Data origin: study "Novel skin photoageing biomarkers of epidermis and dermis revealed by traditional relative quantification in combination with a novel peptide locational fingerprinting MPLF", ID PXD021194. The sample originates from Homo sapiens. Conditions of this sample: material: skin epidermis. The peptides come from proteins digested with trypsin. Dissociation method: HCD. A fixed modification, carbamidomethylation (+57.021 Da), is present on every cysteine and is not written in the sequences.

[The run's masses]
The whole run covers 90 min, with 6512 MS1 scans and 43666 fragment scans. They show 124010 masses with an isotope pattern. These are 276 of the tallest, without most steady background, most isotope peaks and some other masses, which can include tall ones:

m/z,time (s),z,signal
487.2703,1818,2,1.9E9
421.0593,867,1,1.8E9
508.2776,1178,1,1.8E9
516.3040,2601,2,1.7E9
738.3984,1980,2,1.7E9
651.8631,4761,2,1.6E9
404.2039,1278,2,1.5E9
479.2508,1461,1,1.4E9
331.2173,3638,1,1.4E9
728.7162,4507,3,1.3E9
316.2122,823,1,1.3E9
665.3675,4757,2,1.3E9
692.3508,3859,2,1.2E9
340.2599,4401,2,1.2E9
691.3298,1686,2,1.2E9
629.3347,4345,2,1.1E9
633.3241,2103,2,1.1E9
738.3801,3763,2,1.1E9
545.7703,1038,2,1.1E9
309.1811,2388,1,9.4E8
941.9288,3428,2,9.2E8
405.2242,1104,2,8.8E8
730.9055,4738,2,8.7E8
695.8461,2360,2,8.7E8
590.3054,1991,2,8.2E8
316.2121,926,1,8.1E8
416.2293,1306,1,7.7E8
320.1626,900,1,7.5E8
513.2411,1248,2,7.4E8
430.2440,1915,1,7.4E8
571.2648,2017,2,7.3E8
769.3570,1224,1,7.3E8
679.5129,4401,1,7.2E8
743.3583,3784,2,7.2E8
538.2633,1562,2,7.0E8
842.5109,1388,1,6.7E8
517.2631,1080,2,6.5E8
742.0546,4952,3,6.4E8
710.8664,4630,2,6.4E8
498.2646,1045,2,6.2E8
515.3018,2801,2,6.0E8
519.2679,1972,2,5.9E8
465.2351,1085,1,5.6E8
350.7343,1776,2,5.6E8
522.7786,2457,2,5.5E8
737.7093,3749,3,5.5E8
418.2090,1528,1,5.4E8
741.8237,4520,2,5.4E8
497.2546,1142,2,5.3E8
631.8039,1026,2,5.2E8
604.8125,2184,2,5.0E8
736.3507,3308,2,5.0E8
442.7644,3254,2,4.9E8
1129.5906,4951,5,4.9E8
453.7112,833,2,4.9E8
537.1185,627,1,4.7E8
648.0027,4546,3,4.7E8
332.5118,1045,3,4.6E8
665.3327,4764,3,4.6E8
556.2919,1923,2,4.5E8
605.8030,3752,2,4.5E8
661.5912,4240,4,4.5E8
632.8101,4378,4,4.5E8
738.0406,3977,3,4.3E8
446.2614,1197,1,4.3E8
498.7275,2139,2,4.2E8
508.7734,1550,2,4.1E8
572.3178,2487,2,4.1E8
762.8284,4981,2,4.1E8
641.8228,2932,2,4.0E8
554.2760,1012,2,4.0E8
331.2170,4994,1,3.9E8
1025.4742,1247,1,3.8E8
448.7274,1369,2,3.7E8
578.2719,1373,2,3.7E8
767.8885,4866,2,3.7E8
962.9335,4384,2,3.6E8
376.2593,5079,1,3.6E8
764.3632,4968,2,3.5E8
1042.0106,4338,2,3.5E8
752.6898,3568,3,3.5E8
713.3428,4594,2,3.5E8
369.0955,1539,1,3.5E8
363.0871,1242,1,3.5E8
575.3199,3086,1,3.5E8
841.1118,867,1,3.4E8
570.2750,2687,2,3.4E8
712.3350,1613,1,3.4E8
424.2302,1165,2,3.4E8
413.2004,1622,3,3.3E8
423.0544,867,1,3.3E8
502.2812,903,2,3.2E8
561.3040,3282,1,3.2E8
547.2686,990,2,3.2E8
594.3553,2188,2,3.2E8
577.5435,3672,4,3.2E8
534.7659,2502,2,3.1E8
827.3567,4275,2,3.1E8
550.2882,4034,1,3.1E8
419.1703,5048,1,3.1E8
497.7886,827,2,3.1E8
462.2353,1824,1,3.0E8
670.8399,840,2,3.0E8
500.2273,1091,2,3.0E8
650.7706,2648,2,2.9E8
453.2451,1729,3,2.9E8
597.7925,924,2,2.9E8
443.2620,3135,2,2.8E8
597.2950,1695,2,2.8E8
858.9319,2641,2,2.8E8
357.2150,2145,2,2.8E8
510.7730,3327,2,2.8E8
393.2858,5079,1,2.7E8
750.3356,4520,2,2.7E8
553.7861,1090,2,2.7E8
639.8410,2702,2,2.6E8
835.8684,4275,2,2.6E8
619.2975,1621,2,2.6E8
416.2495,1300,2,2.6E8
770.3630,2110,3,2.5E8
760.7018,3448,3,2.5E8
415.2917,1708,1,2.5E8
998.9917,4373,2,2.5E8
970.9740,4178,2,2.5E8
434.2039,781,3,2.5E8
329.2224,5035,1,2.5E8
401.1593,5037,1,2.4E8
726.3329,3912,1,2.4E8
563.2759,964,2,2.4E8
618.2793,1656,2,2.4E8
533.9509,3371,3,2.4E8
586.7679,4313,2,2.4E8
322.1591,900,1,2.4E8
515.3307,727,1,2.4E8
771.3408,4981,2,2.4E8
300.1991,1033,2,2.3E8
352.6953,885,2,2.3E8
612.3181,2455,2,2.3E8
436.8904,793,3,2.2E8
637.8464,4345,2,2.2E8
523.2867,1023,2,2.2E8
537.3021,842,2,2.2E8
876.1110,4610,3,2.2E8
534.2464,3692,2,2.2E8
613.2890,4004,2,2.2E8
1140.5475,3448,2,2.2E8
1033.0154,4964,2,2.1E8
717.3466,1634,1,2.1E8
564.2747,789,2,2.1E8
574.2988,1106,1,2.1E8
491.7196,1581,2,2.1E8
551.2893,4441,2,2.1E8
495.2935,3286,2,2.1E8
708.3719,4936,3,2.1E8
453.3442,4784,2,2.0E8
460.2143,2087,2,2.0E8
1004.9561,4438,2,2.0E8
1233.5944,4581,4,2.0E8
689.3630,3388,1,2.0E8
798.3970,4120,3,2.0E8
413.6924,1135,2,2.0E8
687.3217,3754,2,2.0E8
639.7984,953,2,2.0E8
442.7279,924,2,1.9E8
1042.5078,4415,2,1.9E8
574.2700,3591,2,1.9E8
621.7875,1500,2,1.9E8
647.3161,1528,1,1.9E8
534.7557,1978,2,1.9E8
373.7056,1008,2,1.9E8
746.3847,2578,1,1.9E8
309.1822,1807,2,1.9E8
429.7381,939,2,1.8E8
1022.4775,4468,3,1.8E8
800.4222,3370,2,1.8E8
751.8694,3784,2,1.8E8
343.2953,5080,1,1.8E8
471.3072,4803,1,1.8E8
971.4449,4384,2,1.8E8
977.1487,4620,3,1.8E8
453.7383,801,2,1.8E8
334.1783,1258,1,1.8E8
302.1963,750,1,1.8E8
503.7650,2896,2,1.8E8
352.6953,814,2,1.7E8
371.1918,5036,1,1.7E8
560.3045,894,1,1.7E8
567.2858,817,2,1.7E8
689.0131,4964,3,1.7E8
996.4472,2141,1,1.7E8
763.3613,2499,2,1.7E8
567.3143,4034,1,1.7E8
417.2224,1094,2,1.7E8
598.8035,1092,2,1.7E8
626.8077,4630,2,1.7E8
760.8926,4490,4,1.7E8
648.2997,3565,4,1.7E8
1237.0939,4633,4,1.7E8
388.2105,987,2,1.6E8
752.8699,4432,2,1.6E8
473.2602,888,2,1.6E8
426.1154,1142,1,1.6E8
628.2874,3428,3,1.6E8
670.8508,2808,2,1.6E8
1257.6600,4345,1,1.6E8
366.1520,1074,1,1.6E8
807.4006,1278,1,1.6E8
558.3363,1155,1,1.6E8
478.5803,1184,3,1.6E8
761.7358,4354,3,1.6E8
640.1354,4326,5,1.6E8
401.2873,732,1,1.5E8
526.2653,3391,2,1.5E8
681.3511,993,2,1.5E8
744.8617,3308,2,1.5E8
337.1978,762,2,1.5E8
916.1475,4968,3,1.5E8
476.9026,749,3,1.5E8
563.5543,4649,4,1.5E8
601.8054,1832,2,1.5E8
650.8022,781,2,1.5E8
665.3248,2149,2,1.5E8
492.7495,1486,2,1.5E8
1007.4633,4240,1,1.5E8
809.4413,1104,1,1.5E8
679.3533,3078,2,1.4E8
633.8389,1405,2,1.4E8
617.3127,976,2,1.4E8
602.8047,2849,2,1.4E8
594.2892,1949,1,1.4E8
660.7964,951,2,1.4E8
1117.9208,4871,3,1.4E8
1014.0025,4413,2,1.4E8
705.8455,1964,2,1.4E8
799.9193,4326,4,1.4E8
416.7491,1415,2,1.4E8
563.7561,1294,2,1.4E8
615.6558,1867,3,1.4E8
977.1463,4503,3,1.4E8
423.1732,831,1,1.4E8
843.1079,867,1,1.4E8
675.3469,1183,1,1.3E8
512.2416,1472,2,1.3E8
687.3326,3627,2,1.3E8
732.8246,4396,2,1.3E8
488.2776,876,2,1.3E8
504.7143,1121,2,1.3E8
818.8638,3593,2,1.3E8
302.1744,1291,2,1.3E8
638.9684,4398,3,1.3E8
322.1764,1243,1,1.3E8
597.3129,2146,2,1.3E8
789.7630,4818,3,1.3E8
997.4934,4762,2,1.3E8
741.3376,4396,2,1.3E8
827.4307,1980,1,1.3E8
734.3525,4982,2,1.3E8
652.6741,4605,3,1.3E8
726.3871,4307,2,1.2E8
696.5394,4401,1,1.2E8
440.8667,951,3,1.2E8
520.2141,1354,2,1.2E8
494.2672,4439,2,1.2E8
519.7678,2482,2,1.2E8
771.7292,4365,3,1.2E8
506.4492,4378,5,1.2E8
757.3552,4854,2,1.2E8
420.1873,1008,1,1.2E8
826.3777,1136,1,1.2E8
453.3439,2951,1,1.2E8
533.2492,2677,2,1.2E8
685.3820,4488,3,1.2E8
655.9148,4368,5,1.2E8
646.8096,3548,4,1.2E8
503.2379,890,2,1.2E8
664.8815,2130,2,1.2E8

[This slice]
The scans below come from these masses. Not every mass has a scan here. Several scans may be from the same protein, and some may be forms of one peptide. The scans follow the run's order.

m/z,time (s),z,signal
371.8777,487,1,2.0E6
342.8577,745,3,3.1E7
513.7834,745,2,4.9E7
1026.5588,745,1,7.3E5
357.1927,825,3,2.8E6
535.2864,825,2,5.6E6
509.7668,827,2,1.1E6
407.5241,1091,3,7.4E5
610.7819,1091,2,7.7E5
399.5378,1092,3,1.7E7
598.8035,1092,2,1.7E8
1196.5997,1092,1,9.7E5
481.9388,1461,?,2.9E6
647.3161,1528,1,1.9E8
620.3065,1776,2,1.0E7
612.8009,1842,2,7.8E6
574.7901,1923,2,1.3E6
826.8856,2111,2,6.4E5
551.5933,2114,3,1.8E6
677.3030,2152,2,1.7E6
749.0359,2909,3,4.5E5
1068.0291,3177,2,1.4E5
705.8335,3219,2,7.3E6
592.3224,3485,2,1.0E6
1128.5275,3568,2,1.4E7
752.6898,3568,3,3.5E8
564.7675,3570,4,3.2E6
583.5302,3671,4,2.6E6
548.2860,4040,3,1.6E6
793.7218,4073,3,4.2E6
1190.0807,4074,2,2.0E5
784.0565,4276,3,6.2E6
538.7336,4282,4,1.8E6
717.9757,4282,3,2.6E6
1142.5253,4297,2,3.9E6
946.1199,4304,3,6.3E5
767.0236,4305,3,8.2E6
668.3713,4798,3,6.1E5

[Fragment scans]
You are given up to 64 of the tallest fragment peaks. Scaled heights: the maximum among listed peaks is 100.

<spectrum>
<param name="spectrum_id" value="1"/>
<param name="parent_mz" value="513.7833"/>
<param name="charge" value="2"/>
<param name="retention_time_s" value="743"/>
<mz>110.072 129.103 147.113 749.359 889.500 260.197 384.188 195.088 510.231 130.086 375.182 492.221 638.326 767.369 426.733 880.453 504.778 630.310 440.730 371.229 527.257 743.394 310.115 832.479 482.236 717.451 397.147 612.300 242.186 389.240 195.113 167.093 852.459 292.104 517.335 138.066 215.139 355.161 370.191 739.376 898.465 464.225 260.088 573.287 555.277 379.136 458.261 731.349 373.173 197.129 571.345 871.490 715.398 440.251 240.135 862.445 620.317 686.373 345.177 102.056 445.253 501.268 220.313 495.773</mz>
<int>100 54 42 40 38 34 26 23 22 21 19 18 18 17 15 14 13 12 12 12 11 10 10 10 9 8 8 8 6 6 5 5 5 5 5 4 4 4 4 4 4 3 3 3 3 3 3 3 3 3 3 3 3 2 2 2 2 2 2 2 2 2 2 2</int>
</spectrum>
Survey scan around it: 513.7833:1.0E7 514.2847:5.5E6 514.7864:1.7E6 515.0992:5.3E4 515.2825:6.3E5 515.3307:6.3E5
Leading candidate: HGDSLKEIK, probability 0.99
Identified fragments: 102.056 = immonium E; 110.072 = immonium H; 129.103 = y1-H2O; 130.086 = y1-NH3; 147.113 = y1; 167.093 = a2; 195.088 = b2; 242.186 = y2-H2O; 260.088 = int. GDS; 260.197 = y2; 292.104 = b3-H2O; 310.115 = b3; 371.229 = y3-H2O; 373.173 = int. GDSL; 375.182 = b7-H2O++; 379.136 = b4-H2O; 384.188 = b7++; 389.240 = y3; 397.147 = b4; 440.730 = b8++; 445.253 = y8++; 458.261 = int. SLKE; 482.236 = a5; 492.221 = b5-H2O; 504.778 = precursor-H2O++; 510.231 = b5; 517.335 = y4; 620.317 = b6-H2O; 638.326 = b6; 717.451 = y6; 739.376 = a7; 749.359 = b7-H2O; 767.369 = b7; 832.479 = y7; 852.459 = a8; 862.445 = b8-H2O; 871.490 = y8-H2O; 880.453 = b8; 889.500 = y8

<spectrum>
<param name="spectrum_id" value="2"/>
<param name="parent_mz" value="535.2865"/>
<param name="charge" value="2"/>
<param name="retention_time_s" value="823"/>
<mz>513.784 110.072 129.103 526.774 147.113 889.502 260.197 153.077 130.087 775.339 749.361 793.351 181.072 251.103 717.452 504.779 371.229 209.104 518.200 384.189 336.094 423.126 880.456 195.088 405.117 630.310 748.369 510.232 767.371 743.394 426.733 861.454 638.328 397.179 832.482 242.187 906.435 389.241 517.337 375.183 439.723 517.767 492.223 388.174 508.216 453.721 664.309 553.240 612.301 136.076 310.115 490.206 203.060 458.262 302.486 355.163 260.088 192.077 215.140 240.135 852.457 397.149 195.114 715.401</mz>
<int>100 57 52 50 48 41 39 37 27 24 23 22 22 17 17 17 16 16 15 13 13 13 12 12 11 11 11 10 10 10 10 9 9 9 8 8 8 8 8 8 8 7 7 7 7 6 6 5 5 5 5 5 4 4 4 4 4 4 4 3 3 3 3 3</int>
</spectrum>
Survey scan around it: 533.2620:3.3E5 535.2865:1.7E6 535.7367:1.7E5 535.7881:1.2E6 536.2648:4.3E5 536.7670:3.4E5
Against scan 1, this peptide measures about 43.01 Da heavier. Shared peaks include scan 1's y1, y2, y3, y4, y6, y7 and y8. Shifted by that mass: scan 1's b5 to 553.240.
Leading candidate: [+43.0058]-HGDSLKEIK, probability 0.90
Identified fragments: 110.072 = immonium H; 129.103 = y1-H2O; 130.087 = y1-NH3; 147.113 = y1; 153.077 = a1; 181.072 = b1; 242.187 = y2-H2O; 260.088 = int. GDS; 260.197 = y2; 371.229 = y3-H2O; 389.241 = y3; 397.179 = b7-NH3++; 453.721 = b8-NH3++; 458.262 = int. SLKE; 517.337 = y4; 526.774 = precursor-NH3++; 553.240 = b5; 664.309 = b6-NH3; 717.452 = y6; 793.351 = b7-NH3; 832.482 = y7; 889.502 = y8; 906.435 = b8-NH3

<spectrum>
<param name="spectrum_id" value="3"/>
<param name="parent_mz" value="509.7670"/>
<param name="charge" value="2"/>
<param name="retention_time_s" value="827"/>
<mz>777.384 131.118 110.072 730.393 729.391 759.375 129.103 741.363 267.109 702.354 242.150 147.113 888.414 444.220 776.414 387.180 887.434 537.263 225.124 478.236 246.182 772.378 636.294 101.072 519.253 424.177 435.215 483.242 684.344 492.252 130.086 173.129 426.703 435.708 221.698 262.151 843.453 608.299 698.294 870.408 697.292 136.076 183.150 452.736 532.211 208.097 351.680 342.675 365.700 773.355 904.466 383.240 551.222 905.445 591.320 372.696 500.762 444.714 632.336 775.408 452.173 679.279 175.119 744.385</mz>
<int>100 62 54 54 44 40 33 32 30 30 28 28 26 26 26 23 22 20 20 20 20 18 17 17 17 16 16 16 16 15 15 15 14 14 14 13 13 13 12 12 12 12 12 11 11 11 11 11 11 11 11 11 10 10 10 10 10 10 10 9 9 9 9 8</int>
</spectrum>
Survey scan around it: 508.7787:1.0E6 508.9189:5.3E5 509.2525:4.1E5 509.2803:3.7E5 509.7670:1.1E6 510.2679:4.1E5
Leading candidate: LQGEIAHVK with an aluminium ion in place of three protons (+23.958 Da) (unlocalised), probability 0.90
Identified fragments: 101.072 = immonium Q; 110.072 = immonium H; 129.103 = y1-H2O; 130.086 = y1-NH3; 147.113 = y1; 225.124 = b2-NH3; 242.150 = b2; 246.182 = y2; 351.680 = y6-H2O++; 383.240 = y3; 387.180 = b7++; 424.177 = a4; 444.220 = y8-H2O++; 444.714 = y8-NH3++; 452.173 = b4; 500.762 = precursor-H2O++; 608.299 = a6; 636.294 = b6; 702.354 = y6-H2O; 759.375 = y7-H2O; 773.355 = b7; 777.384 = y7; 887.434 = y8-H2O; 888.414 = y8-NH3; 905.445 = y8

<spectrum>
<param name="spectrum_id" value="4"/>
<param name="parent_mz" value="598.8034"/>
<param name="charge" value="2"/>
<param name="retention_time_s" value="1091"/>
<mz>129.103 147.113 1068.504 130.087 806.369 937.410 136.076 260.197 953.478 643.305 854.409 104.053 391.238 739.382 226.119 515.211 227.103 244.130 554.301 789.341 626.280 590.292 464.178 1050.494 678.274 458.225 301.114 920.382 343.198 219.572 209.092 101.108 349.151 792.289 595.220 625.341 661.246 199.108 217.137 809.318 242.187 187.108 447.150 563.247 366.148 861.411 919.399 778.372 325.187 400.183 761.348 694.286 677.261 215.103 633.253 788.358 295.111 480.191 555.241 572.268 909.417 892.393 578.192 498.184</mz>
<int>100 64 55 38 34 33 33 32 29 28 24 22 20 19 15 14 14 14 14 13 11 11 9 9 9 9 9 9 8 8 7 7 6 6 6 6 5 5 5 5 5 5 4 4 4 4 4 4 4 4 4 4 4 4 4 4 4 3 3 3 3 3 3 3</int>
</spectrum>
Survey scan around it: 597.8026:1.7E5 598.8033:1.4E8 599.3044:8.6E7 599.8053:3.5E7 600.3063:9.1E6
Leading candidate: KDVDNAYMIK, probability 0.99
Identified fragments: 101.108 = a1; 104.053 = immonium M; 129.103 = y1-H2O; 130.087 = y1-NH3; 136.076 = immonium Y; 147.113 = y1; 187.108 = int. DV-CO; 215.103 = int. DV; 226.119 = b2-H2O; 227.103 = b2-NH3; 242.187 = y2-H2O; 244.130 = b2; 260.197 = y2; 295.111 = int. YM; 301.114 = int. DNA; 325.187 = b3-H2O; 343.198 = b3; 349.151 = int. NAY; 366.148 = int. AYM; 391.238 = y3; 400.183 = int. VDNA; 458.225 = b4; 464.178 = int. DNAY; 480.191 = int. NAYM; 554.301 = y4; 555.241 = b5-NH3; 572.268 = b5; 590.292 = precursor-NH3++; 625.341 = y5; 626.280 = b6-NH3; 643.305 = b6; 739.382 = y6; 778.372 = a7; 788.358 = b7-H2O; 789.341 = b7-NH3; 806.369 = b7; 854.409 = y7; 909.417 = a8; 919.399 = b8-H2O; 920.382 = b8-NH3; 937.410 = b8; 953.478 = y8; 1050.494 = b9; 1068.504 = y9

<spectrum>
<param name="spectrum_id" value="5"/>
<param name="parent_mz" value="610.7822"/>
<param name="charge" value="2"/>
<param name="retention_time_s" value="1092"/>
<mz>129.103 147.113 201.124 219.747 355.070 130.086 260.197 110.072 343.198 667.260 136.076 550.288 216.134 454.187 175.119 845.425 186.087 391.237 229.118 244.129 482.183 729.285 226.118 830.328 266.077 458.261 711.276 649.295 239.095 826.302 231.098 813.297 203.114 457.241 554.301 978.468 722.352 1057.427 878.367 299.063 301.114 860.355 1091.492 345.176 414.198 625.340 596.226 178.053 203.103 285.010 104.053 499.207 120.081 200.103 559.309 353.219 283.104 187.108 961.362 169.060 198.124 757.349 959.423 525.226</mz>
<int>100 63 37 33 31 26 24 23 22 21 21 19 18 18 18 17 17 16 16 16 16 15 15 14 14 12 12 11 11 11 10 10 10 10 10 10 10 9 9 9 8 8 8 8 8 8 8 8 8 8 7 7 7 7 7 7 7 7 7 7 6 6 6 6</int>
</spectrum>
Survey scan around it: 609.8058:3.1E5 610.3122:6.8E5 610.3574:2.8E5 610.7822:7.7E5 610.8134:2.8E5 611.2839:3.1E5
Relative to scan 4, this peptide measures about 23.96 Da heavier. The peaks in common include scan 4's b2, b3, y1, y2, y3, y4 and y5. Shifted by that mass: scan 4's b4 to 482.183, b5 to 596.226, b6 to 667.260, b7 to 830.328, b8 to 961.362.
Leading candidate: KDVDNAYMIK + an aluminium ion in place of three protons (+23.958 Da) (site open), probability 0.90
Identified fragments: 104.053 = immonium M; 129.103 = y1-H2O; 130.086 = y1-NH3; 136.076 = immonium Y; 147.113 = y1; 216.134 = a2; 226.118 = b2-H2O; 244.129 = b2; 260.197 = y2; 343.198 = b3; 391.237 = y3; 454.187 = a4; 482.183 = b4; 554.301 = y4; 596.226 = b5; 625.340 = y5; 667.260 = b6; 722.352 = y6-NH3; 813.297 = b7-NH3; 830.328 = b7; 860.355 = y7-H2O; 878.367 = y7; 959.423 = y8-H2O; 961.362 = b8; 1057.427 = b9-NH3

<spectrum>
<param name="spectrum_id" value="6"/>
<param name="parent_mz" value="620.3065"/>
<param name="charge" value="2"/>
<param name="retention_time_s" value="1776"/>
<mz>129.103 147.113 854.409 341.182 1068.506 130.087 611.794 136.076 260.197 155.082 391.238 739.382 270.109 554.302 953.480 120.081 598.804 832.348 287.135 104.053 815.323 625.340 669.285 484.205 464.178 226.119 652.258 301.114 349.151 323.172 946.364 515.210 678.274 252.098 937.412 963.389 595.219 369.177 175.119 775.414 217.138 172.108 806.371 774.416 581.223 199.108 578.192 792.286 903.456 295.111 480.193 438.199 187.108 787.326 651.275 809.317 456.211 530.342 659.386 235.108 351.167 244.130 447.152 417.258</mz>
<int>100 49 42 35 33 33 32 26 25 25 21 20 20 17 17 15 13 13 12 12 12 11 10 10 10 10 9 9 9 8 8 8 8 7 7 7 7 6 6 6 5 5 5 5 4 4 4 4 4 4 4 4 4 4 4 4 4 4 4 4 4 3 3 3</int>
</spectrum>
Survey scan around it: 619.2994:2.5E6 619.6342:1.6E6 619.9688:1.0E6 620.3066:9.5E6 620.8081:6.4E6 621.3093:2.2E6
Against scan 4, this peptide measures about 43.01 Da heavier. The peaks in common include scan 4's y2, y3, y4, y5, y6, y7, y8 and y9. Shifted by that mass: scan 4's b2 to 287.135.
Leading candidate: [+43.0058]-KDVDNAYMIK, probability 0.90
Identified fragments: 104.053 = immonium M; 129.103 = y1-H2O; 130.087 = y1-NH3; 136.076 = immonium Y; 147.113 = y1; 172.108 = b1; 235.108 = int. AY; 260.197 = y2; 270.109 = b2-NH3; 287.135 = b2; 295.111 = int. YM; 301.114 = int. DNA; 349.151 = int. NAY; 369.177 = b3-NH3; 391.238 = y3; 464.178 = int. DNAY; 480.193 = int. NAYM; 484.205 = b4-NH3; 554.302 = y4; 611.794 = precursor-NH3++; 625.340 = y5; 669.285 = b6-NH3; 739.382 = y6; 832.348 = b7-NH3; 854.409 = y7; 953.480 = y8; 963.389 = b8-NH3; 1068.506 = y9

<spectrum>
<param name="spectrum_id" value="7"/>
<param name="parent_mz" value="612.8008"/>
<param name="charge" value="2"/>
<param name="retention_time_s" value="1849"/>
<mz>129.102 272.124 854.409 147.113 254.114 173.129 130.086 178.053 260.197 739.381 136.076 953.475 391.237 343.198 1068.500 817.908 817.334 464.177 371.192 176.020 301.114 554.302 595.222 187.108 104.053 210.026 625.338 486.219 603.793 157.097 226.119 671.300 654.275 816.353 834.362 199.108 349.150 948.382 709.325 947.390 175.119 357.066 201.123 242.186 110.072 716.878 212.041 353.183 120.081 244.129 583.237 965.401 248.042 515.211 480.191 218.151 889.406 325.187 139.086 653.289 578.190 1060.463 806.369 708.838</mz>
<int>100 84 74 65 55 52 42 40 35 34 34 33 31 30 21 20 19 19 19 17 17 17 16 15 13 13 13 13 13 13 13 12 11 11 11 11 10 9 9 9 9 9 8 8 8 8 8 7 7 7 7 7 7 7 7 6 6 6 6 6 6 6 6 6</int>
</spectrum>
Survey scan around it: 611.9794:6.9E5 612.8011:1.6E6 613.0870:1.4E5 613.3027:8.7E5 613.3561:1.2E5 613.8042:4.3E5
Compared with scan 4, the neutral mass is about 27.99 Da heavier. Recurring here: scan 4's y2, y3, y4, y5, y6, y7, y8 and y9. Moved by the same mass: scan 4's b2 to 272.124, b3 to 371.192, b4 to 486.219, b6 to 671.300, b7 to 834.362.
Leading candidate: [+27.9949]-KDVDNAYMIK, probability 0.90
Identified fragments: 104.053 = immonium M; 129.102 = a1; 130.086 = y1-NH3; 136.076 = immonium Y; 147.113 = y1; 157.097 = b1; 242.186 = y2-H2O; 244.129 = a2; 254.114 = b2-H2O; 260.197 = y2; 272.124 = b2; 301.114 = int. DNA; 343.198 = a3; 349.150 = int. NAY; 353.183 = b3-H2O; 371.192 = b3; 391.237 = y3; 464.177 = int. DNAY; 480.191 = int. NAYM; 486.219 = b4; 554.302 = y4; 583.237 = b5-NH3; 603.793 = precursor-H2O++; 625.338 = y5; 653.289 = b6-H2O; 654.275 = b6-NH3; 671.300 = b6; 739.381 = y6; 806.369 = a7; 816.353 = b7-H2O; 817.334 = b7-NH3; 834.362 = b7; 854.409 = y7; 947.390 = b8-H2O; 948.382 = b8-NH3; 953.475 = y8; 965.401 = b8; 1068.500 = y9

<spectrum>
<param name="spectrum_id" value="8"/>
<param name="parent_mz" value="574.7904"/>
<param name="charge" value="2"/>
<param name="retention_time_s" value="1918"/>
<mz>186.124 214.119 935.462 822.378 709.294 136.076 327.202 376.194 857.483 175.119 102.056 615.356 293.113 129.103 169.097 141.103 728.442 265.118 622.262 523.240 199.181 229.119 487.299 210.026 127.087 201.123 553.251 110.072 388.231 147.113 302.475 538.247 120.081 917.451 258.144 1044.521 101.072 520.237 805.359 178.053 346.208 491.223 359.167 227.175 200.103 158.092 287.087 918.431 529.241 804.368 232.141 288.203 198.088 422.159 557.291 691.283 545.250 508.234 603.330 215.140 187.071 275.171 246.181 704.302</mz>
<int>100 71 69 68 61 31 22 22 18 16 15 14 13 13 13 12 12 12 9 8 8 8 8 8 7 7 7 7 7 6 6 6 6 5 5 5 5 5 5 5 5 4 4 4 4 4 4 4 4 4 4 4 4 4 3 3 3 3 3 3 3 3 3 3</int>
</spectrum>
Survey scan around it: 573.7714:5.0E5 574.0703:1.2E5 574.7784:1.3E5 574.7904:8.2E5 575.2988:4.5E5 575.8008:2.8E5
Leading candidate: NVILSMDNSR, probability 0.99
Identified fragments: 158.092 = y1-NH3; 175.119 = y1; 186.124 = a2; 199.181 = int. IL-CO; 201.123 = int. LS; 214.119 = b2; 227.175 = int. IL; 327.202 = b3; 359.167 = y3-NH3; 376.194 = y3; 491.223 = y4; 622.262 = y5; 691.283 = y6-H2O; 709.294 = y6; 804.368 = y7-H2O; 805.359 = y7-NH3; 822.378 = y7; 917.451 = y8-H2O; 918.431 = y8-NH3; 935.462 = y8

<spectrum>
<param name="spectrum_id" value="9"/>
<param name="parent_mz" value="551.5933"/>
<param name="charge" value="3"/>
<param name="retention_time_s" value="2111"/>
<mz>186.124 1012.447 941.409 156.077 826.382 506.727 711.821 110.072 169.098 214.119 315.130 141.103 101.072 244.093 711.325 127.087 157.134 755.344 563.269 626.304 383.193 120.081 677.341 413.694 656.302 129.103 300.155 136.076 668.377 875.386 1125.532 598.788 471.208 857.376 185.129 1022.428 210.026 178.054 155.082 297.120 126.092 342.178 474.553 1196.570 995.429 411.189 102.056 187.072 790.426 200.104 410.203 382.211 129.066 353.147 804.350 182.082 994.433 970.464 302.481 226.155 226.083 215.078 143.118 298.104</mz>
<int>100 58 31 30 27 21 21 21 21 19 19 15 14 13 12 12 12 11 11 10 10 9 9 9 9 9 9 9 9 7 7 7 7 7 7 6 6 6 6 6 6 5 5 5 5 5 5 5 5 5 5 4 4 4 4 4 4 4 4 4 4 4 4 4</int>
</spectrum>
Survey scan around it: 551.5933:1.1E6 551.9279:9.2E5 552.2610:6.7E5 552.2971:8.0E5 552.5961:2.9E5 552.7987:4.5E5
Leading candidate: NVQDAIADAEQRGEH, probability 0.99
Identified fragments: 101.072 = immonium Q; 102.056 = immonium E; 110.072 = immonium H; 156.077 = y1; 157.134 = int. AI-CO; 185.129 = int. AI; 186.124 = a2; 187.072 = int. DA; 214.119 = b2; 244.093 = int. QD; 300.155 = int. DAI; 315.130 = int. QDA; 342.178 = b3; 413.694 = y7++; 471.208 = y8++; 506.727 = y9++; 563.269 = y10++; 598.788 = y11++; 626.304 = y5; 656.302 = y12++; 711.325 = y13-H2O++; 711.821 = y13-NH3++; 755.344 = y6; 826.382 = y7; 941.409 = y8; 994.433 = y9-H2O; 995.429 = y9-NH3; 1012.447 = y9; 1125.532 = y10; 1196.570 = y11

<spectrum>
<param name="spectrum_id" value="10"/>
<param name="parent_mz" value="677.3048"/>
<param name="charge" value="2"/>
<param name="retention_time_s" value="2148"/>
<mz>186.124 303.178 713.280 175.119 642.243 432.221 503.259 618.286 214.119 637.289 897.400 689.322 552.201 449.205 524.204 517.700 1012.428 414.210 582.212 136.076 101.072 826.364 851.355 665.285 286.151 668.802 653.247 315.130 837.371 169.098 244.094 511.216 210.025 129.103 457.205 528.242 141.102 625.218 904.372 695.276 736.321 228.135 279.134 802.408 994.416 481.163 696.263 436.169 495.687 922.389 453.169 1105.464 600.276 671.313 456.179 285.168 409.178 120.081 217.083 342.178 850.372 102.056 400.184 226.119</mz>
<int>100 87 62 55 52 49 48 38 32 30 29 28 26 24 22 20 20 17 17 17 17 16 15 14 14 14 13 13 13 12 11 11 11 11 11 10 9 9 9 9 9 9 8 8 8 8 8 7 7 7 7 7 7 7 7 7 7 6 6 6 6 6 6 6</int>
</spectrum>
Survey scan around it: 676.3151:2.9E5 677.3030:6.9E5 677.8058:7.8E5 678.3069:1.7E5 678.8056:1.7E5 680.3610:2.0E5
Leading candidate: not identified

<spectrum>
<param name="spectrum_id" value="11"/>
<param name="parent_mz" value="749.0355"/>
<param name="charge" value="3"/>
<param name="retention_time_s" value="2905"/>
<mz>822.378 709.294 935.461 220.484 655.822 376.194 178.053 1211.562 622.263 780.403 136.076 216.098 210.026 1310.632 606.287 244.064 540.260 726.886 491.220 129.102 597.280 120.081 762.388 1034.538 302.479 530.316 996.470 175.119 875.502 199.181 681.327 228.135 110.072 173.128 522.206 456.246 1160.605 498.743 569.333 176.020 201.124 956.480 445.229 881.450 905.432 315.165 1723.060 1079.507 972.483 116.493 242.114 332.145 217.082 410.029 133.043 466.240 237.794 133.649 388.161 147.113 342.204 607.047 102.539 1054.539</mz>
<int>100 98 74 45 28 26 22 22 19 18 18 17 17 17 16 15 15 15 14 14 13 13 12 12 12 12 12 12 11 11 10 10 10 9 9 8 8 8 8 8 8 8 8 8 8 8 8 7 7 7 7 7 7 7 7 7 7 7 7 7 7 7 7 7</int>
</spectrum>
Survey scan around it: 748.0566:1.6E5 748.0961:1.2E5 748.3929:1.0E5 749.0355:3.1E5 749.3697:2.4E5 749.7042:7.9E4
Against scan 8, this peptide measures about 1096.52 Da heavier. The peaks in common include that scan's y1, y3, y4, y5, y6, y7 and y8. Moved by the same mass: scan 8's b2 to 1310.632 (b12 here).
Leading candidate: SQIHQSVTDTNVILSMDNSR, probability 0.99
Identified fragments: 110.072 = immonium H; 173.128 = int. VT-CO; 175.119 = y1; 201.124 = int. VT; 216.098 = b2; 217.082 = int. TD; 315.165 = int. QSV; 376.194 = y3; 466.240 = b4; 491.220 = y4; 498.743 = b9++; 540.260 = b10-H2O++; 597.280 = b11-H2O++; 606.287 = b11++; 622.263 = y5; 655.822 = b12++; 681.327 = b6; 709.294 = y6; 762.388 = b7-H2O; 780.403 = b7; 822.378 = y7; 881.450 = b8; 935.461 = y8; 996.470 = b9; 1034.538 = y9; 1079.507 = b10-H2O; 1211.562 = b11; 1310.632 = b12

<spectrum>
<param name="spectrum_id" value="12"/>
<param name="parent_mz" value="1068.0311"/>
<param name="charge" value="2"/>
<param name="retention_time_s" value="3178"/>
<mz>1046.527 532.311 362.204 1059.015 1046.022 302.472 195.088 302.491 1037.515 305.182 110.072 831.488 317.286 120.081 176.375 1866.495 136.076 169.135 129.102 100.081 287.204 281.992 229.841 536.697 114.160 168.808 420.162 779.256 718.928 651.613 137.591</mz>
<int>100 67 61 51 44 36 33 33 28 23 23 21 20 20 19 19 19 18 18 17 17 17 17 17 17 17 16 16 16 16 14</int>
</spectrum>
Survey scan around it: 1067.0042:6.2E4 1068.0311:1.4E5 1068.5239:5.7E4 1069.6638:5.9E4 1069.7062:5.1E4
Leading candidate: HGGGGGGFGGGGFGSRSLVGLGGTK via the M+2 peak, probability 0.60
Identified fragments: 110.072 = immonium H; 120.081 = immonium F; 129.102 = y1-H2O; 195.088 = b2; 305.182 = y3; 362.204 = y4; 532.311 = y6; 831.488 = y9

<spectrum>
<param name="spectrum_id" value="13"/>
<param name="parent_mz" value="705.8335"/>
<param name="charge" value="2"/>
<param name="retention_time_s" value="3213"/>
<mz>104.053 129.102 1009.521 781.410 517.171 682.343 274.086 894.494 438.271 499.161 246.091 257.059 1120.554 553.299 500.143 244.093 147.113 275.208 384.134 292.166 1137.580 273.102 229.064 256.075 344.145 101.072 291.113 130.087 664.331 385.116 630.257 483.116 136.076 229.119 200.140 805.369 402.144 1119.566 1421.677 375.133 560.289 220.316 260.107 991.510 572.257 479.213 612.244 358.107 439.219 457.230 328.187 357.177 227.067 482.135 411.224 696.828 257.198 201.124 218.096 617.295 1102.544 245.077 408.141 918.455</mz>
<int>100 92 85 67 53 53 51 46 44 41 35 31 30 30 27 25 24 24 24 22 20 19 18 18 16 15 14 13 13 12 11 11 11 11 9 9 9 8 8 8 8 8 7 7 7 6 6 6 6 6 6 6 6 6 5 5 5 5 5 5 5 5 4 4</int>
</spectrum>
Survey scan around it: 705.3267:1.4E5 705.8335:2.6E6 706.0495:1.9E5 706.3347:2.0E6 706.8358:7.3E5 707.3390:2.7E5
Leading candidate: no reliable match

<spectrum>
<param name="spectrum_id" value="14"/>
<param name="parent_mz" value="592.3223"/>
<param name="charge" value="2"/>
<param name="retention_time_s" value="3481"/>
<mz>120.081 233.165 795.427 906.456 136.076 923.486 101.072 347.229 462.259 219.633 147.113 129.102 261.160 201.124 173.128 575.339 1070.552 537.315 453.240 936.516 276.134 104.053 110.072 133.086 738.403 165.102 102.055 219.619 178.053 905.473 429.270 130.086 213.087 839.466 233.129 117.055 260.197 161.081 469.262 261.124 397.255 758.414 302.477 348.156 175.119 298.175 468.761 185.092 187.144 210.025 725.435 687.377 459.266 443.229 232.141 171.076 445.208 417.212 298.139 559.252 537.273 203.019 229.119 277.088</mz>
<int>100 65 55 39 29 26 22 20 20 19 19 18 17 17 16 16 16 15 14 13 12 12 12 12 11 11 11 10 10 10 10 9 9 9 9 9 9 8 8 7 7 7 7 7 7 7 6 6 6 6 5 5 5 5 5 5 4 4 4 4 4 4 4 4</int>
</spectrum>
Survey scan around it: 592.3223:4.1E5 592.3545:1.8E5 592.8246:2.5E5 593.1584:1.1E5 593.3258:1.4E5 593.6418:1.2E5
Leading candidate: IFQGYIDSLK, probability 0.99
Identified fragments: 101.072 = immonium Q; 120.081 = immonium F; 129.102 = y1-H2O; 130.086 = y1-NH3; 136.076 = immonium Y; 147.113 = y1; 173.128 = int. SL-CO; 201.124 = int. SL; 229.119 = int. ID; 233.165 = a2; 260.197 = y2; 261.160 = b2; 276.134 = int. FQ; 347.229 = y3; 453.240 = y8-H2O++; 462.259 = y4; 575.339 = y5; 738.403 = y6; 795.427 = y7; 905.473 = y8-H2O; 906.456 = y8-NH3; 923.486 = y8; 1070.552 = y9

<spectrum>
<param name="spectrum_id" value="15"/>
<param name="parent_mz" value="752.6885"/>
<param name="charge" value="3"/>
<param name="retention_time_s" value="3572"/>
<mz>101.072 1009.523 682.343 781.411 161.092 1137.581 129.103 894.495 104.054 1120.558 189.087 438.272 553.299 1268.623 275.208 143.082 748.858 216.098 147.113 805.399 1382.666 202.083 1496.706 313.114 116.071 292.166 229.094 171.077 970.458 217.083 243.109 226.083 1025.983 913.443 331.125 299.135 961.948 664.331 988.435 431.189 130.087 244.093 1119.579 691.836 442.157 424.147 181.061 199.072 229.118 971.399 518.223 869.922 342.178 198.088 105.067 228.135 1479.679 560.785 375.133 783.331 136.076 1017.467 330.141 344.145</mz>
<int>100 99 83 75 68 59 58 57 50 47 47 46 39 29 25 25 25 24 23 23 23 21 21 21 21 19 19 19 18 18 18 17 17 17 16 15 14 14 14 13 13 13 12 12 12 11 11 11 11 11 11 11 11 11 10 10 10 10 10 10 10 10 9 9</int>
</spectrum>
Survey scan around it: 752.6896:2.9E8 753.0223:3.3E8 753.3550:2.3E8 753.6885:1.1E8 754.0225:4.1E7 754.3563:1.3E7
Leading candidate: TSQNSELNNMQDLVEDYKK, probability 0.99
Identified fragments: 101.072 = immonium Q; 104.054 = immonium M; 129.103 = y1-H2O; 130.087 = y1-NH3; 136.076 = immonium Y; 147.113 = y1; 161.092 = a2; 171.077 = b2-H2O; 189.087 = b2; 198.088 = int. SQ-H2O; 199.072 = int. SE-H2O; 202.083 = int. NS; 216.098 = int. SQ; 217.083 = int. SE; 228.135 = int. LN; 229.094 = int. NN; 229.118 = int. DL; 243.109 = int. QN; 244.093 = int. QD; 275.208 = y2; 292.166 = int. YK; 299.135 = b3-H2O; 313.114 = int. NSE-H2O; 330.141 = int. SQN; 331.125 = int. NSE; 342.178 = int. LNN; 344.145 = int. VED; 375.133 = int. MQD; 431.189 = b4; 438.272 = y3; 518.223 = b5; 553.299 = y4; 560.785 = y9-NH3++; 664.331 = y5-H2O; 682.343 = y5; 691.836 = y11++; 748.858 = y12++; 781.411 = y6; 805.399 = y13++; 869.922 = y14++; 894.495 = y7; 913.443 = y15++; 961.948 = y16-NH3++; 970.458 = y16++; 988.435 = b9; 1009.523 = y8; 1025.983 = y17-NH3++; 1119.579 = y9-H2O; 1120.558 = y9-NH3; 1137.581 = y9; 1268.623 = y10; 1382.666 = y11; 1479.679 = y12-NH3; 1496.706 = y12

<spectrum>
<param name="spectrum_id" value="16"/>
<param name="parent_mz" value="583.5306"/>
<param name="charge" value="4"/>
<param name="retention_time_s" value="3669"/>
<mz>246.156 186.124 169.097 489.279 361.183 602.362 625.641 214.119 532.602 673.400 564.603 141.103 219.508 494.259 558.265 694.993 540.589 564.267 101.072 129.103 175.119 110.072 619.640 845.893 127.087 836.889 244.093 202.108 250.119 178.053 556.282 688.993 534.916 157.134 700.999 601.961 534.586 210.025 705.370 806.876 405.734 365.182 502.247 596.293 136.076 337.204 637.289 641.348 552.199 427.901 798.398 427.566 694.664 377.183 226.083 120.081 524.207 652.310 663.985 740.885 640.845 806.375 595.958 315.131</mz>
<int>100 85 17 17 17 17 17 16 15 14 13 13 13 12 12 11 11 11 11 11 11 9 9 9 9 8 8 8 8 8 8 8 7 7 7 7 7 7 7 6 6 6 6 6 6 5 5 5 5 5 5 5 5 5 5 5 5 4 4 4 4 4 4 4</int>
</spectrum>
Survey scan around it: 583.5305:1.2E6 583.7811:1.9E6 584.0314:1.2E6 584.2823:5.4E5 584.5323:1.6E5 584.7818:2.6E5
Leading candidate: no confident match

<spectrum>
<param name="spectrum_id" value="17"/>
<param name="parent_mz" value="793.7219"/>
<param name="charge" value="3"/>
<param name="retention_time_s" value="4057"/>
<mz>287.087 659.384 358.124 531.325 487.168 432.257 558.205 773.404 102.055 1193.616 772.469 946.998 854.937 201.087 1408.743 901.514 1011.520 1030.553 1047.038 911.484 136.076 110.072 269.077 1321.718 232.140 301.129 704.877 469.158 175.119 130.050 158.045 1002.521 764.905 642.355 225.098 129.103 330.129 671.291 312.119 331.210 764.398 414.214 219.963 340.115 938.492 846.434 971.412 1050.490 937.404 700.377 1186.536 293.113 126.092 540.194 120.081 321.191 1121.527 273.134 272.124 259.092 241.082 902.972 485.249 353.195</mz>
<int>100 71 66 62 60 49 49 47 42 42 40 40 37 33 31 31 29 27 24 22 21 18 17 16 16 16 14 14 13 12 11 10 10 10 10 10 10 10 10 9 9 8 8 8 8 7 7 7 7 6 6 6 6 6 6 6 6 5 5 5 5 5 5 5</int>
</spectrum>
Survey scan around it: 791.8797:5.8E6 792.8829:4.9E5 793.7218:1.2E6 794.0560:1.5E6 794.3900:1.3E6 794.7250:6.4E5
Leading candidate: [+27.9949]-EEAEALYHSKYEELQVTVGR, probability 0.90
Identified fragments: 102.055 = immonium E; 110.072 = immonium H; 130.050 = a1; 136.076 = immonium Y; 158.045 = b1; 175.119 = y1; 201.087 = int. EA; 225.098 = int. HS; 232.140 = y2; 259.092 = a2; 269.077 = b2-H2O; 272.124 = int. AEA; 273.134 = int. YH-CO; 287.087 = b2; 293.113 = int. YE; 301.129 = int. YH; 321.191 = y6-H2O++; 330.129 = a3; 331.210 = y3; 340.115 = b3-H2O; 353.195 = int. HSK; 358.124 = b3; 414.214 = int. LYH; 432.257 = y4; 469.158 = b4-H2O; 485.249 = int. ALYH; 487.168 = b4; 531.325 = y5; 540.194 = b5-H2O; 558.205 = b5; 642.355 = y6-NH3; 659.384 = y6; 671.291 = b6; 704.877 = y12++; 764.398 = y13-H2O++; 764.905 = y13-H2O++ 13C; 772.469 = y7; 773.404 = y13++; 854.937 = y14++; 901.514 = y8; 902.972 = y15-NH3++; 911.484 = y15++; 938.492 = y16-NH3++; 946.998 = y16++; 971.412 = b8; 1002.521 = y17-H2O++; 1011.520 = y17++; 1030.553 = y9; 1047.038 = y18++; 1186.536 = b10; 1193.616 = y10; 1321.718 = y11; 1408.743 = y12

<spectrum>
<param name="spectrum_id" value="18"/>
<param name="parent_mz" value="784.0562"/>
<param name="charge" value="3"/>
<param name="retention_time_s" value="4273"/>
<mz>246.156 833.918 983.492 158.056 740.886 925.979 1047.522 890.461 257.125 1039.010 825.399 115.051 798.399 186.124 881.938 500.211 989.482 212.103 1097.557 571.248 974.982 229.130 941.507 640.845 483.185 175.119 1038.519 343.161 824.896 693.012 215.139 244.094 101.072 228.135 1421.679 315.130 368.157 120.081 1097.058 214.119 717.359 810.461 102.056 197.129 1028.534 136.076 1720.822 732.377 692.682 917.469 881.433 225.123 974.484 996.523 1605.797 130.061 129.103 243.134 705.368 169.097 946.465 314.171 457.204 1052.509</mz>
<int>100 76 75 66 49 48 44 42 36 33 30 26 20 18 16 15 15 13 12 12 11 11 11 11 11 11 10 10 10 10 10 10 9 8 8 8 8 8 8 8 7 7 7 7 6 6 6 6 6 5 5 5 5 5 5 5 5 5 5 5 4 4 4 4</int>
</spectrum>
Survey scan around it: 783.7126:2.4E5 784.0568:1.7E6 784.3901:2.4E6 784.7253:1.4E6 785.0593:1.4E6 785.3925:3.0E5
Leading candidate: [+43.0058]-NVQDAIADAEQRGEHALKDAR, probability 0.80
Identified fragments: 101.072 = immonium Q; 102.056 = immonium E; 130.061 = a1; 158.056 = b1; 175.119 = y1; 228.135 = int. VQ; 229.130 = a2; 244.094 = int. QD; 246.156 = y2; 257.125 = b2; 315.130 = int. QDA; 343.161 = int. VQD; 368.157 = b3-NH3; 483.185 = b4-NH3; 500.211 = b4; 571.248 = b5; 640.845 = y11++; 705.368 = y12++; 732.377 = y13-NH3++; 740.886 = y13++; 798.399 = y14++; 810.461 = y7; 825.399 = y15-NH3++; 833.918 = y15++; 890.461 = y16++; 917.469 = y17-NH3++; 925.979 = y17++; 974.484 = y18-H2O++; 974.982 = y18-NH3++; 983.492 = y18++; 996.523 = y9; 1038.519 = y19-H2O++; 1039.010 = y19-NH3++; 1047.522 = y19++; 1097.058 = y20++; 1097.557 = y20++ 13C

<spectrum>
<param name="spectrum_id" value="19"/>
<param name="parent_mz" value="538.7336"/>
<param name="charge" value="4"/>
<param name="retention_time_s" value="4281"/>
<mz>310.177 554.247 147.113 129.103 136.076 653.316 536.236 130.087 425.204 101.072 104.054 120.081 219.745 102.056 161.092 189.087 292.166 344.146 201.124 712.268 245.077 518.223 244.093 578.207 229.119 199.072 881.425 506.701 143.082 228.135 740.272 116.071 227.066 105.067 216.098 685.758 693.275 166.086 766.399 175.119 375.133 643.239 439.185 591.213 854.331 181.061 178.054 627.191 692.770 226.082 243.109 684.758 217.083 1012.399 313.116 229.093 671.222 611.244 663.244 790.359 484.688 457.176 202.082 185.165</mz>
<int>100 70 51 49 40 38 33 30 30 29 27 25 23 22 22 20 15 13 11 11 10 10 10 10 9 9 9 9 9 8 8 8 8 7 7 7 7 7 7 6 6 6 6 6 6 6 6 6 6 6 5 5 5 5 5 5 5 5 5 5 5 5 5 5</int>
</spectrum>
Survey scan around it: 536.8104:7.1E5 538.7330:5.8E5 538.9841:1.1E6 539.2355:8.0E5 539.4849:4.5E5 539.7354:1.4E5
Against scan 15, this peptide measures about 104.14 Da lighter. Recurring here: that scan's b2, b5 and y1.
Leading candidate: TSQNSELNNMQDLVEDYK plus an aluminium ion in place of three protons (+23.958 Da), site not determined, probability 0.90
Identified fragments: 101.072 = immonium Q; 102.056 = immonium E; 104.054 = immonium M; 129.103 = y1-H2O; 130.087 = y1-NH3; 136.076 = immonium Y; 147.113 = y1; 161.092 = a2; 189.087 = b2; 201.124 = int. DL-CO; 202.082 = int. NS; 216.098 = int. SQ; 217.083 = int. ED-CO; 227.066 = int. ED-H2O; 228.135 = int. LN; 229.093 = int. NN; 229.119 = int. DL; 243.109 = int. QN; 244.093 = int. QD; 245.077 = int. ED; 292.166 = y2-H2O; 310.177 = y2; 344.146 = int. VED; 375.133 = int. MQD; 425.204 = y3; 518.223 = b5; 536.236 = y4-H2O; 554.247 = y4; 653.316 = y5; 671.222 = b6; 766.399 = y6; 881.425 = y7; 1012.399 = b9

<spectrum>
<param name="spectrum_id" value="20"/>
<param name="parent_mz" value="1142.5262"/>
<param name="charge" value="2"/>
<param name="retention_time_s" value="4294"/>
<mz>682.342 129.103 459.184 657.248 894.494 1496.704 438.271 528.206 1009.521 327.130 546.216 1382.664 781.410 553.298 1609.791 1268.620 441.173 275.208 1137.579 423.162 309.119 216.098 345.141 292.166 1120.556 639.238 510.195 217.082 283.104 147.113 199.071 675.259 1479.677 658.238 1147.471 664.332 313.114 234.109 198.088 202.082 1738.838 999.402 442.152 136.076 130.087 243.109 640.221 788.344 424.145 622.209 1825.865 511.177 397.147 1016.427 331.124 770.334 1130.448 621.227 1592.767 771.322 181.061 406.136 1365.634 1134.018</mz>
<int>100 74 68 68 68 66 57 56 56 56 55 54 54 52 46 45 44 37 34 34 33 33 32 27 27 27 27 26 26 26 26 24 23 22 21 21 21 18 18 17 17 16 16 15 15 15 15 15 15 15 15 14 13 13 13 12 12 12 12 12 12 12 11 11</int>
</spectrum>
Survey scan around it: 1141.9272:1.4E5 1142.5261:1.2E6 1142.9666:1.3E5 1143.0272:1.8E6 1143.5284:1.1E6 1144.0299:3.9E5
Against scan 15, the neutral mass is about 27.99 Da heavier. Shared peaks include scan 15's y5, y6, y7, y8, y9, y10, y11 and y12. Shifted by that mass: scan 15's b2 to 217.082, b4 to 459.184, b5 to 546.216, b9 to 1016.427.
Leading candidate: [+27.9949]-TSQNSELNNMQDLVEDYKK, probability 0.70; alternatively T[+27.9949]SQNSELNNMQDLVEDYKK, probability 0.15; alternatively TS[+27.9949]QNSELNNMQDLVEDYKK, probability 0.10
The peaks do not settle the modification site.
Identified fragments for the leading candidate: 129.103 = y1-H2O; 130.087 = y1-NH3; 136.076 = immonium Y; 147.113 = y1; 198.088 = int. SQ-H2O; 199.071 = b2-H2O; 202.082 = int. NS; 216.098 = int. SQ; 217.082 = b2; 243.109 = int. QN; 275.208 = y2; 292.166 = int. YK; 313.114 = int. NSE-H2O; 327.130 = b3-H2O; 331.124 = int. NSE; 345.141 = b3; 438.271 = y3; 441.173 = b4-H2O; 442.152 = b4-NH3; 459.184 = b4; 528.206 = b5-H2O; 546.216 = b5; 553.298 = y4; 657.248 = b6-H2O; 658.238 = b6-NH3; 664.332 = y5-H2O; 675.259 = b6; 682.342 = y5; 770.334 = b7-H2O; 771.322 = b7-NH3; 781.410 = y6; 788.344 = b7; 894.494 = y7; 999.402 = b9-NH3; 1009.521 = y8; 1016.427 = b9; 1120.556 = y9-NH3; 1130.448 = b10-NH3; 1134.018 = precursor-NH3++; 1137.579 = y9; 1147.471 = b10; 1268.620 = y10; 1365.634 = y11-NH3; 1382.664 = y11; 1479.677 = y12-NH3; 1496.704 = y12; 1592.767 = y13-NH3; 1609.791 = y13; 1738.838 = y14; 1825.865 = y15

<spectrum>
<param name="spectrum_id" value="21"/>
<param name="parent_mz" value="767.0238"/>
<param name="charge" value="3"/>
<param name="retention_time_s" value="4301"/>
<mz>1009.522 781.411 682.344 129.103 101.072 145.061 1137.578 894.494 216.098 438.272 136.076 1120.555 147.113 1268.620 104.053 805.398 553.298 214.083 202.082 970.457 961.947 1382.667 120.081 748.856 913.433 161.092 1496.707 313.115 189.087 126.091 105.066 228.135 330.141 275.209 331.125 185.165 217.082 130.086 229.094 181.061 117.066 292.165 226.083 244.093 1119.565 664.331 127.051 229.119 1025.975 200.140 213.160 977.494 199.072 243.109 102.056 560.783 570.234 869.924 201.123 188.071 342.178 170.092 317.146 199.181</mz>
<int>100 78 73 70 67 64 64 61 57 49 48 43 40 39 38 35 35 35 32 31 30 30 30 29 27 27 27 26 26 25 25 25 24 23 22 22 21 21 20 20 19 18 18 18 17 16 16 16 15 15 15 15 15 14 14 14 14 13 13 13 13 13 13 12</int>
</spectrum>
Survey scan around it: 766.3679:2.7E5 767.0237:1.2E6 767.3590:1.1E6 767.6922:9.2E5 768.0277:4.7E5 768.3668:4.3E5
Compared with scan 15, this peptide measures about 43.01 Da heavier. The peaks in common include that scan's y10, y11, y12, y12++, y13++, y14++, y15++ and y16++.
Leading candidate: [+43.0058]-TSQNSELNNMQDLVEDYKK, probability 0.80
Identified fragments: 101.072 = immonium Q; 102.056 = immonium E; 104.053 = immonium M; 117.066 = a1; 129.103 = y1-H2O; 130.086 = y1-NH3; 136.076 = immonium Y; 145.061 = b1; 147.113 = y1; 185.165 = int. LV-CO; 189.087 = int. SE-CO; 199.072 = int. SE-H2O; 200.140 = int. LN-CO; 201.123 = int. DL-CO; 202.082 = int. NS; 213.160 = int. LV; 214.083 = b2-H2O; 216.098 = int. SQ; 217.082 = int. SE; 228.135 = int. LN; 229.094 = int. NN; 229.119 = int. DL; 243.109 = int. QN; 244.093 = int. QD; 275.209 = y2; 292.165 = int. YK; 313.115 = int. NSE-H2O; 330.141 = int. SQN; 331.125 = int. NSE; 342.178 = int. LNN; 438.272 = y3; 553.298 = y4; 560.783 = y9-NH3++; 664.331 = y5-H2O; 682.344 = y5; 748.856 = y12++; 781.411 = y6; 805.398 = y13++; 869.924 = y14++; 894.494 = y7; 913.433 = y15++; 961.947 = y16-NH3++; 970.457 = y16++; 1009.522 = y8; 1025.975 = y17-NH3++; 1119.565 = y9-H2O; 1120.555 = y9-NH3; 1137.578 = y9; 1268.620 = y10; 1382.667 = y11; 1496.707 = y12

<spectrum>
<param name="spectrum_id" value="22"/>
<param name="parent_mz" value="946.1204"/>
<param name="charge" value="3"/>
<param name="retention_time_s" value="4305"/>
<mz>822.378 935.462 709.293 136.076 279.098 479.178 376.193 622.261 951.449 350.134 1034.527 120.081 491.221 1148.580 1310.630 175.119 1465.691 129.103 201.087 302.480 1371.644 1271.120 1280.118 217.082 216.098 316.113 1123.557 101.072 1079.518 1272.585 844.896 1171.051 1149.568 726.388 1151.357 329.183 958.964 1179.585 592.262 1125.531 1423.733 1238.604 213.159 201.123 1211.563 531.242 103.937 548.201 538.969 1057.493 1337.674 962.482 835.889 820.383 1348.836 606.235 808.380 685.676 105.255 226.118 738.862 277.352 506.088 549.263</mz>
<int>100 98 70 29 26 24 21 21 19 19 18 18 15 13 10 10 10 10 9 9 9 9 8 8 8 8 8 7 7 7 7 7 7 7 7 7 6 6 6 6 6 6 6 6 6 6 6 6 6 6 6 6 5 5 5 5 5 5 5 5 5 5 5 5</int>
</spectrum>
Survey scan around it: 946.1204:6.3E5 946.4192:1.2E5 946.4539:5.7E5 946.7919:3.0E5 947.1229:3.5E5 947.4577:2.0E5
Compared with scan 11, this peptide measures about 591.25 Da heavier. The peaks in common include scan 11's y1, y3, y4, y5, y6, y7, y8 and y9. Shifted by that mass, divided by the ion's charge: that scan's b4 to 1057.493 (b9 here), b6 to 1272.585 (b11 here), b7 to 1371.644 (b12 here), b12++ to 951.449 (b17++ here).
Leading candidate: YDAEISQIHQSVTDTNVILSMDNSR, probability 0.99
Identified fragments: 101.072 = immonium Q; 136.076 = immonium Y; 175.119 = y1; 201.087 = int. AE; 201.123 = int. IS; 213.159 = int. VI; 216.098 = int. SQ; 217.082 = int. TD; 279.098 = b2; 316.113 = int. DAE; 329.183 = int. ISQ; 350.134 = b3; 376.193 = y3; 479.178 = b4; 491.221 = y4; 592.262 = b5; 622.261 = y5; 709.293 = y6; 822.378 = y7; 835.889 = b15-H2O++; 844.896 = b15++; 935.462 = y8; 951.449 = b17++; 958.964 = y17++; 1034.527 = y9; 1057.493 = b9; 1148.580 = y10; 1179.585 = y21++; 1271.120 = y23-NH3++; 1272.585 = b11; 1371.644 = b12; 1465.691 = y13

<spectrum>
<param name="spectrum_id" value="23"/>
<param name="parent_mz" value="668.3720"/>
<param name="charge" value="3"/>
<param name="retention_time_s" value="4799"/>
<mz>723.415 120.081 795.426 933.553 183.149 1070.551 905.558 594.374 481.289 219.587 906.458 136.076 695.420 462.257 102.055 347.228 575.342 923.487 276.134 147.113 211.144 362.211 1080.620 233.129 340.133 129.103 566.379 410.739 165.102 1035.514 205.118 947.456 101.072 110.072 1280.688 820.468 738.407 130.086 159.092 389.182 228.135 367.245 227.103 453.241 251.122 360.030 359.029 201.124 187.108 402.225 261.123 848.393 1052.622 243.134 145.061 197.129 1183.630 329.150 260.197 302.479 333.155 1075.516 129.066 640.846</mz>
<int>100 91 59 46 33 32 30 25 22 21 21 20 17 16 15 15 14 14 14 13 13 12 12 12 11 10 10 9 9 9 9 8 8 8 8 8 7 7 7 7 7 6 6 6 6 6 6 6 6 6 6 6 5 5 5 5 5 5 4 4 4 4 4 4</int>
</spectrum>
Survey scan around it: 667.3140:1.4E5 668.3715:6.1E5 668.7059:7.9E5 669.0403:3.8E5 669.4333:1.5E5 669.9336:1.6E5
Relative to scan 14, the neutral mass is about 819.46 Da heavier. Recurring here: scan 14's y2, y3, y4, y5, y6, y7, y8 and y9. Shifted by that mass: that scan's b2 to 1080.620 (b9 here).
Leading candidate: RPINLEPIFQGYIDSLK, probability 0.99
Identified fragments: 101.072 = immonium Q; 102.055 = immonium E; 120.081 = immonium F; 129.103 = y1-H2O; 130.086 = y1-NH3; 136.076 = immonium Y; 147.113 = y1; 183.149 = int. PI-CO; 201.124 = int. SL; 211.144 = int. PI; 227.103 = int. EP; 228.135 = int. IN; 243.134 = int. LE; 260.197 = y2; 276.134 = int. FQ; 333.155 = int. FQG; 347.228 = y3; 362.211 = b6++; 367.245 = b3; 402.225 = b7-NH3++; 410.739 = b7++; 453.241 = y8-H2O++; 462.257 = y4; 481.289 = b4; 566.379 = a5; 575.342 = y5; 594.374 = b5; 640.846 = y11++; 695.420 = a6; 723.415 = b6; 738.407 = y6; 795.426 = y7; 820.468 = b7; 905.558 = a8; 906.458 = y8-NH3; 923.487 = y8; 933.553 = b8; 1052.622 = a9; 1070.551 = y9; 1080.620 = b9; 1183.630 = y10; 1280.688 = y11

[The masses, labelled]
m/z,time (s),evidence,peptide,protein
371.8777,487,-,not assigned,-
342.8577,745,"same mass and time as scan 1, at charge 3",HGDSLKEIK,KRT2 (or a close relative)
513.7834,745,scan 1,HGDSLKEIK,KRT2 (or a close relative)
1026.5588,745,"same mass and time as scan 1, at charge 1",HGDSLKEIK,KRT2 (or a close relative)
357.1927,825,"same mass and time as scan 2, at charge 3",[+43.0058]-HGDSLKEIK,KRT2 (or a close relative)
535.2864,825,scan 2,[+43.0058]-HGDSLKEIK,KRT2 (or a close relative)
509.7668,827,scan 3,"LQGEIAHVK, carrying an aluminium ion in place of three protons (+23.958 Da) at an undetermined site",KRT2 (or a close relative)
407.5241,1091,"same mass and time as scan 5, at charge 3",KDVDNAYMIK with an aluminium ion in place of three protons (+23.958 Da) (unlocalised),KRT2 (or a close relative)
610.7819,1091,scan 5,"KDVDNAYMIK plus an aluminium ion in place of three protons (+23.958 Da), site not determined",KRT2 (or a close relative)
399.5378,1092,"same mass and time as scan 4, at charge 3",KDVDNAYMIK,KRT2 (or a close relative)
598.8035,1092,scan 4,KDVDNAYMIK,KRT2 (or a close relative)
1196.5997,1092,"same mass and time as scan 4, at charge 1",KDVDNAYMIK,KRT2 (or a close relative)
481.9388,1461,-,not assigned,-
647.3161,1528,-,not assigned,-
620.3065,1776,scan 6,[+43.0058]-KDVDNAYMIK,KRT2 (or a close relative)
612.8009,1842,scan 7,[+27.9949]-KDVDNAYMIK,KRT2 (or a close relative)
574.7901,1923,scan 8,NVILSMDNSR,KRT2 (or a close relative)
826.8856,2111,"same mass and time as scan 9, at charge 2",NVQDAIADAEQRGEH,KRT2 (or a close relative)
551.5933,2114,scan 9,NVQDAIADAEQRGEH,KRT2 (or a close relative)
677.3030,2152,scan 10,not assigned,-
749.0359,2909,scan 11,SQIHQSVTDTNVILSMDNSR,KRT2 (or a close relative)
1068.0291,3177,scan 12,HGGGGGGFGGGGFGSRSLVGLGGTK via the M+2 peak (uncertain),"KRT2 (or a close relative), if the peptide is right"
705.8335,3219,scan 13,not assigned,-
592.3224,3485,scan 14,IFQGYIDSLK,KRT2 (or a close relative)
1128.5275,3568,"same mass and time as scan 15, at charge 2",TSQNSELNNMQDLVEDYKK,KRT2 (or a close relative)
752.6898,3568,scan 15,TSQNSELNNMQDLVEDYKK,KRT2 (or a close relative)
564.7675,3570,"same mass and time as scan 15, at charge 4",TSQNSELNNMQDLVEDYKK,KRT2 (or a close relative)
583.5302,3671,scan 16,not assigned,-
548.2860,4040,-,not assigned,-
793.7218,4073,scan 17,[+27.9949]-EEAEALYHSKYEELQVTVGR,KRT2 (or a close relative)
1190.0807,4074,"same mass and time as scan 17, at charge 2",[+27.9949]-EEAEALYHSKYEELQVTVGR,KRT2 (or a close relative)
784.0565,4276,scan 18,[+43.0058]-NVQDAIADAEQRGEHALKDAR (uncertain),"KRT2 (or a close relative), if the peptide is right"
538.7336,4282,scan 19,TSQNSELNNMQDLVEDYK with an aluminium ion in place of three protons (+23.958 Da) (unlocalised),KRT2 (or a close relative)
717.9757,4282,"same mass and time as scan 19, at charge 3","TSQNSELNNMQDLVEDYK and an aluminium ion in place of three protons (+23.958 Da), position not fixed by the fragments",KRT2 (or a close relative)
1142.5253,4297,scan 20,[+27.9949]-TSQNSELNNMQDLVEDYKK (site uncertain),KRT2 (or a close relative)
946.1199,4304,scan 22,YDAEISQIHQSVTDTNVILSMDNSR,KRT2 (or a close relative)
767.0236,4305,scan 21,[+43.0058]-TSQNSELNNMQDLVEDYKK (uncertain),"KRT2 (or a close relative), if the peptide is right"
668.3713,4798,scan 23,RPINLEPIFQGYIDSLK,KRT2 (or a close relative)

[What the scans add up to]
- Scans 1, 2, 3, 4, 5, 6, 7, 8, 9, 11, 14, 15, 17, 19, 20, 22 and 23: 12 peptides of Keratin, type II cytoskeletal 2 epidermal (KRT2, P35908). These scans cover residues 221-237, 248-266, 287-296, 317-341, 365-393, 406-414 and 419-433 of its 639 residues. Scans 12, 18 and 21 may belong here too.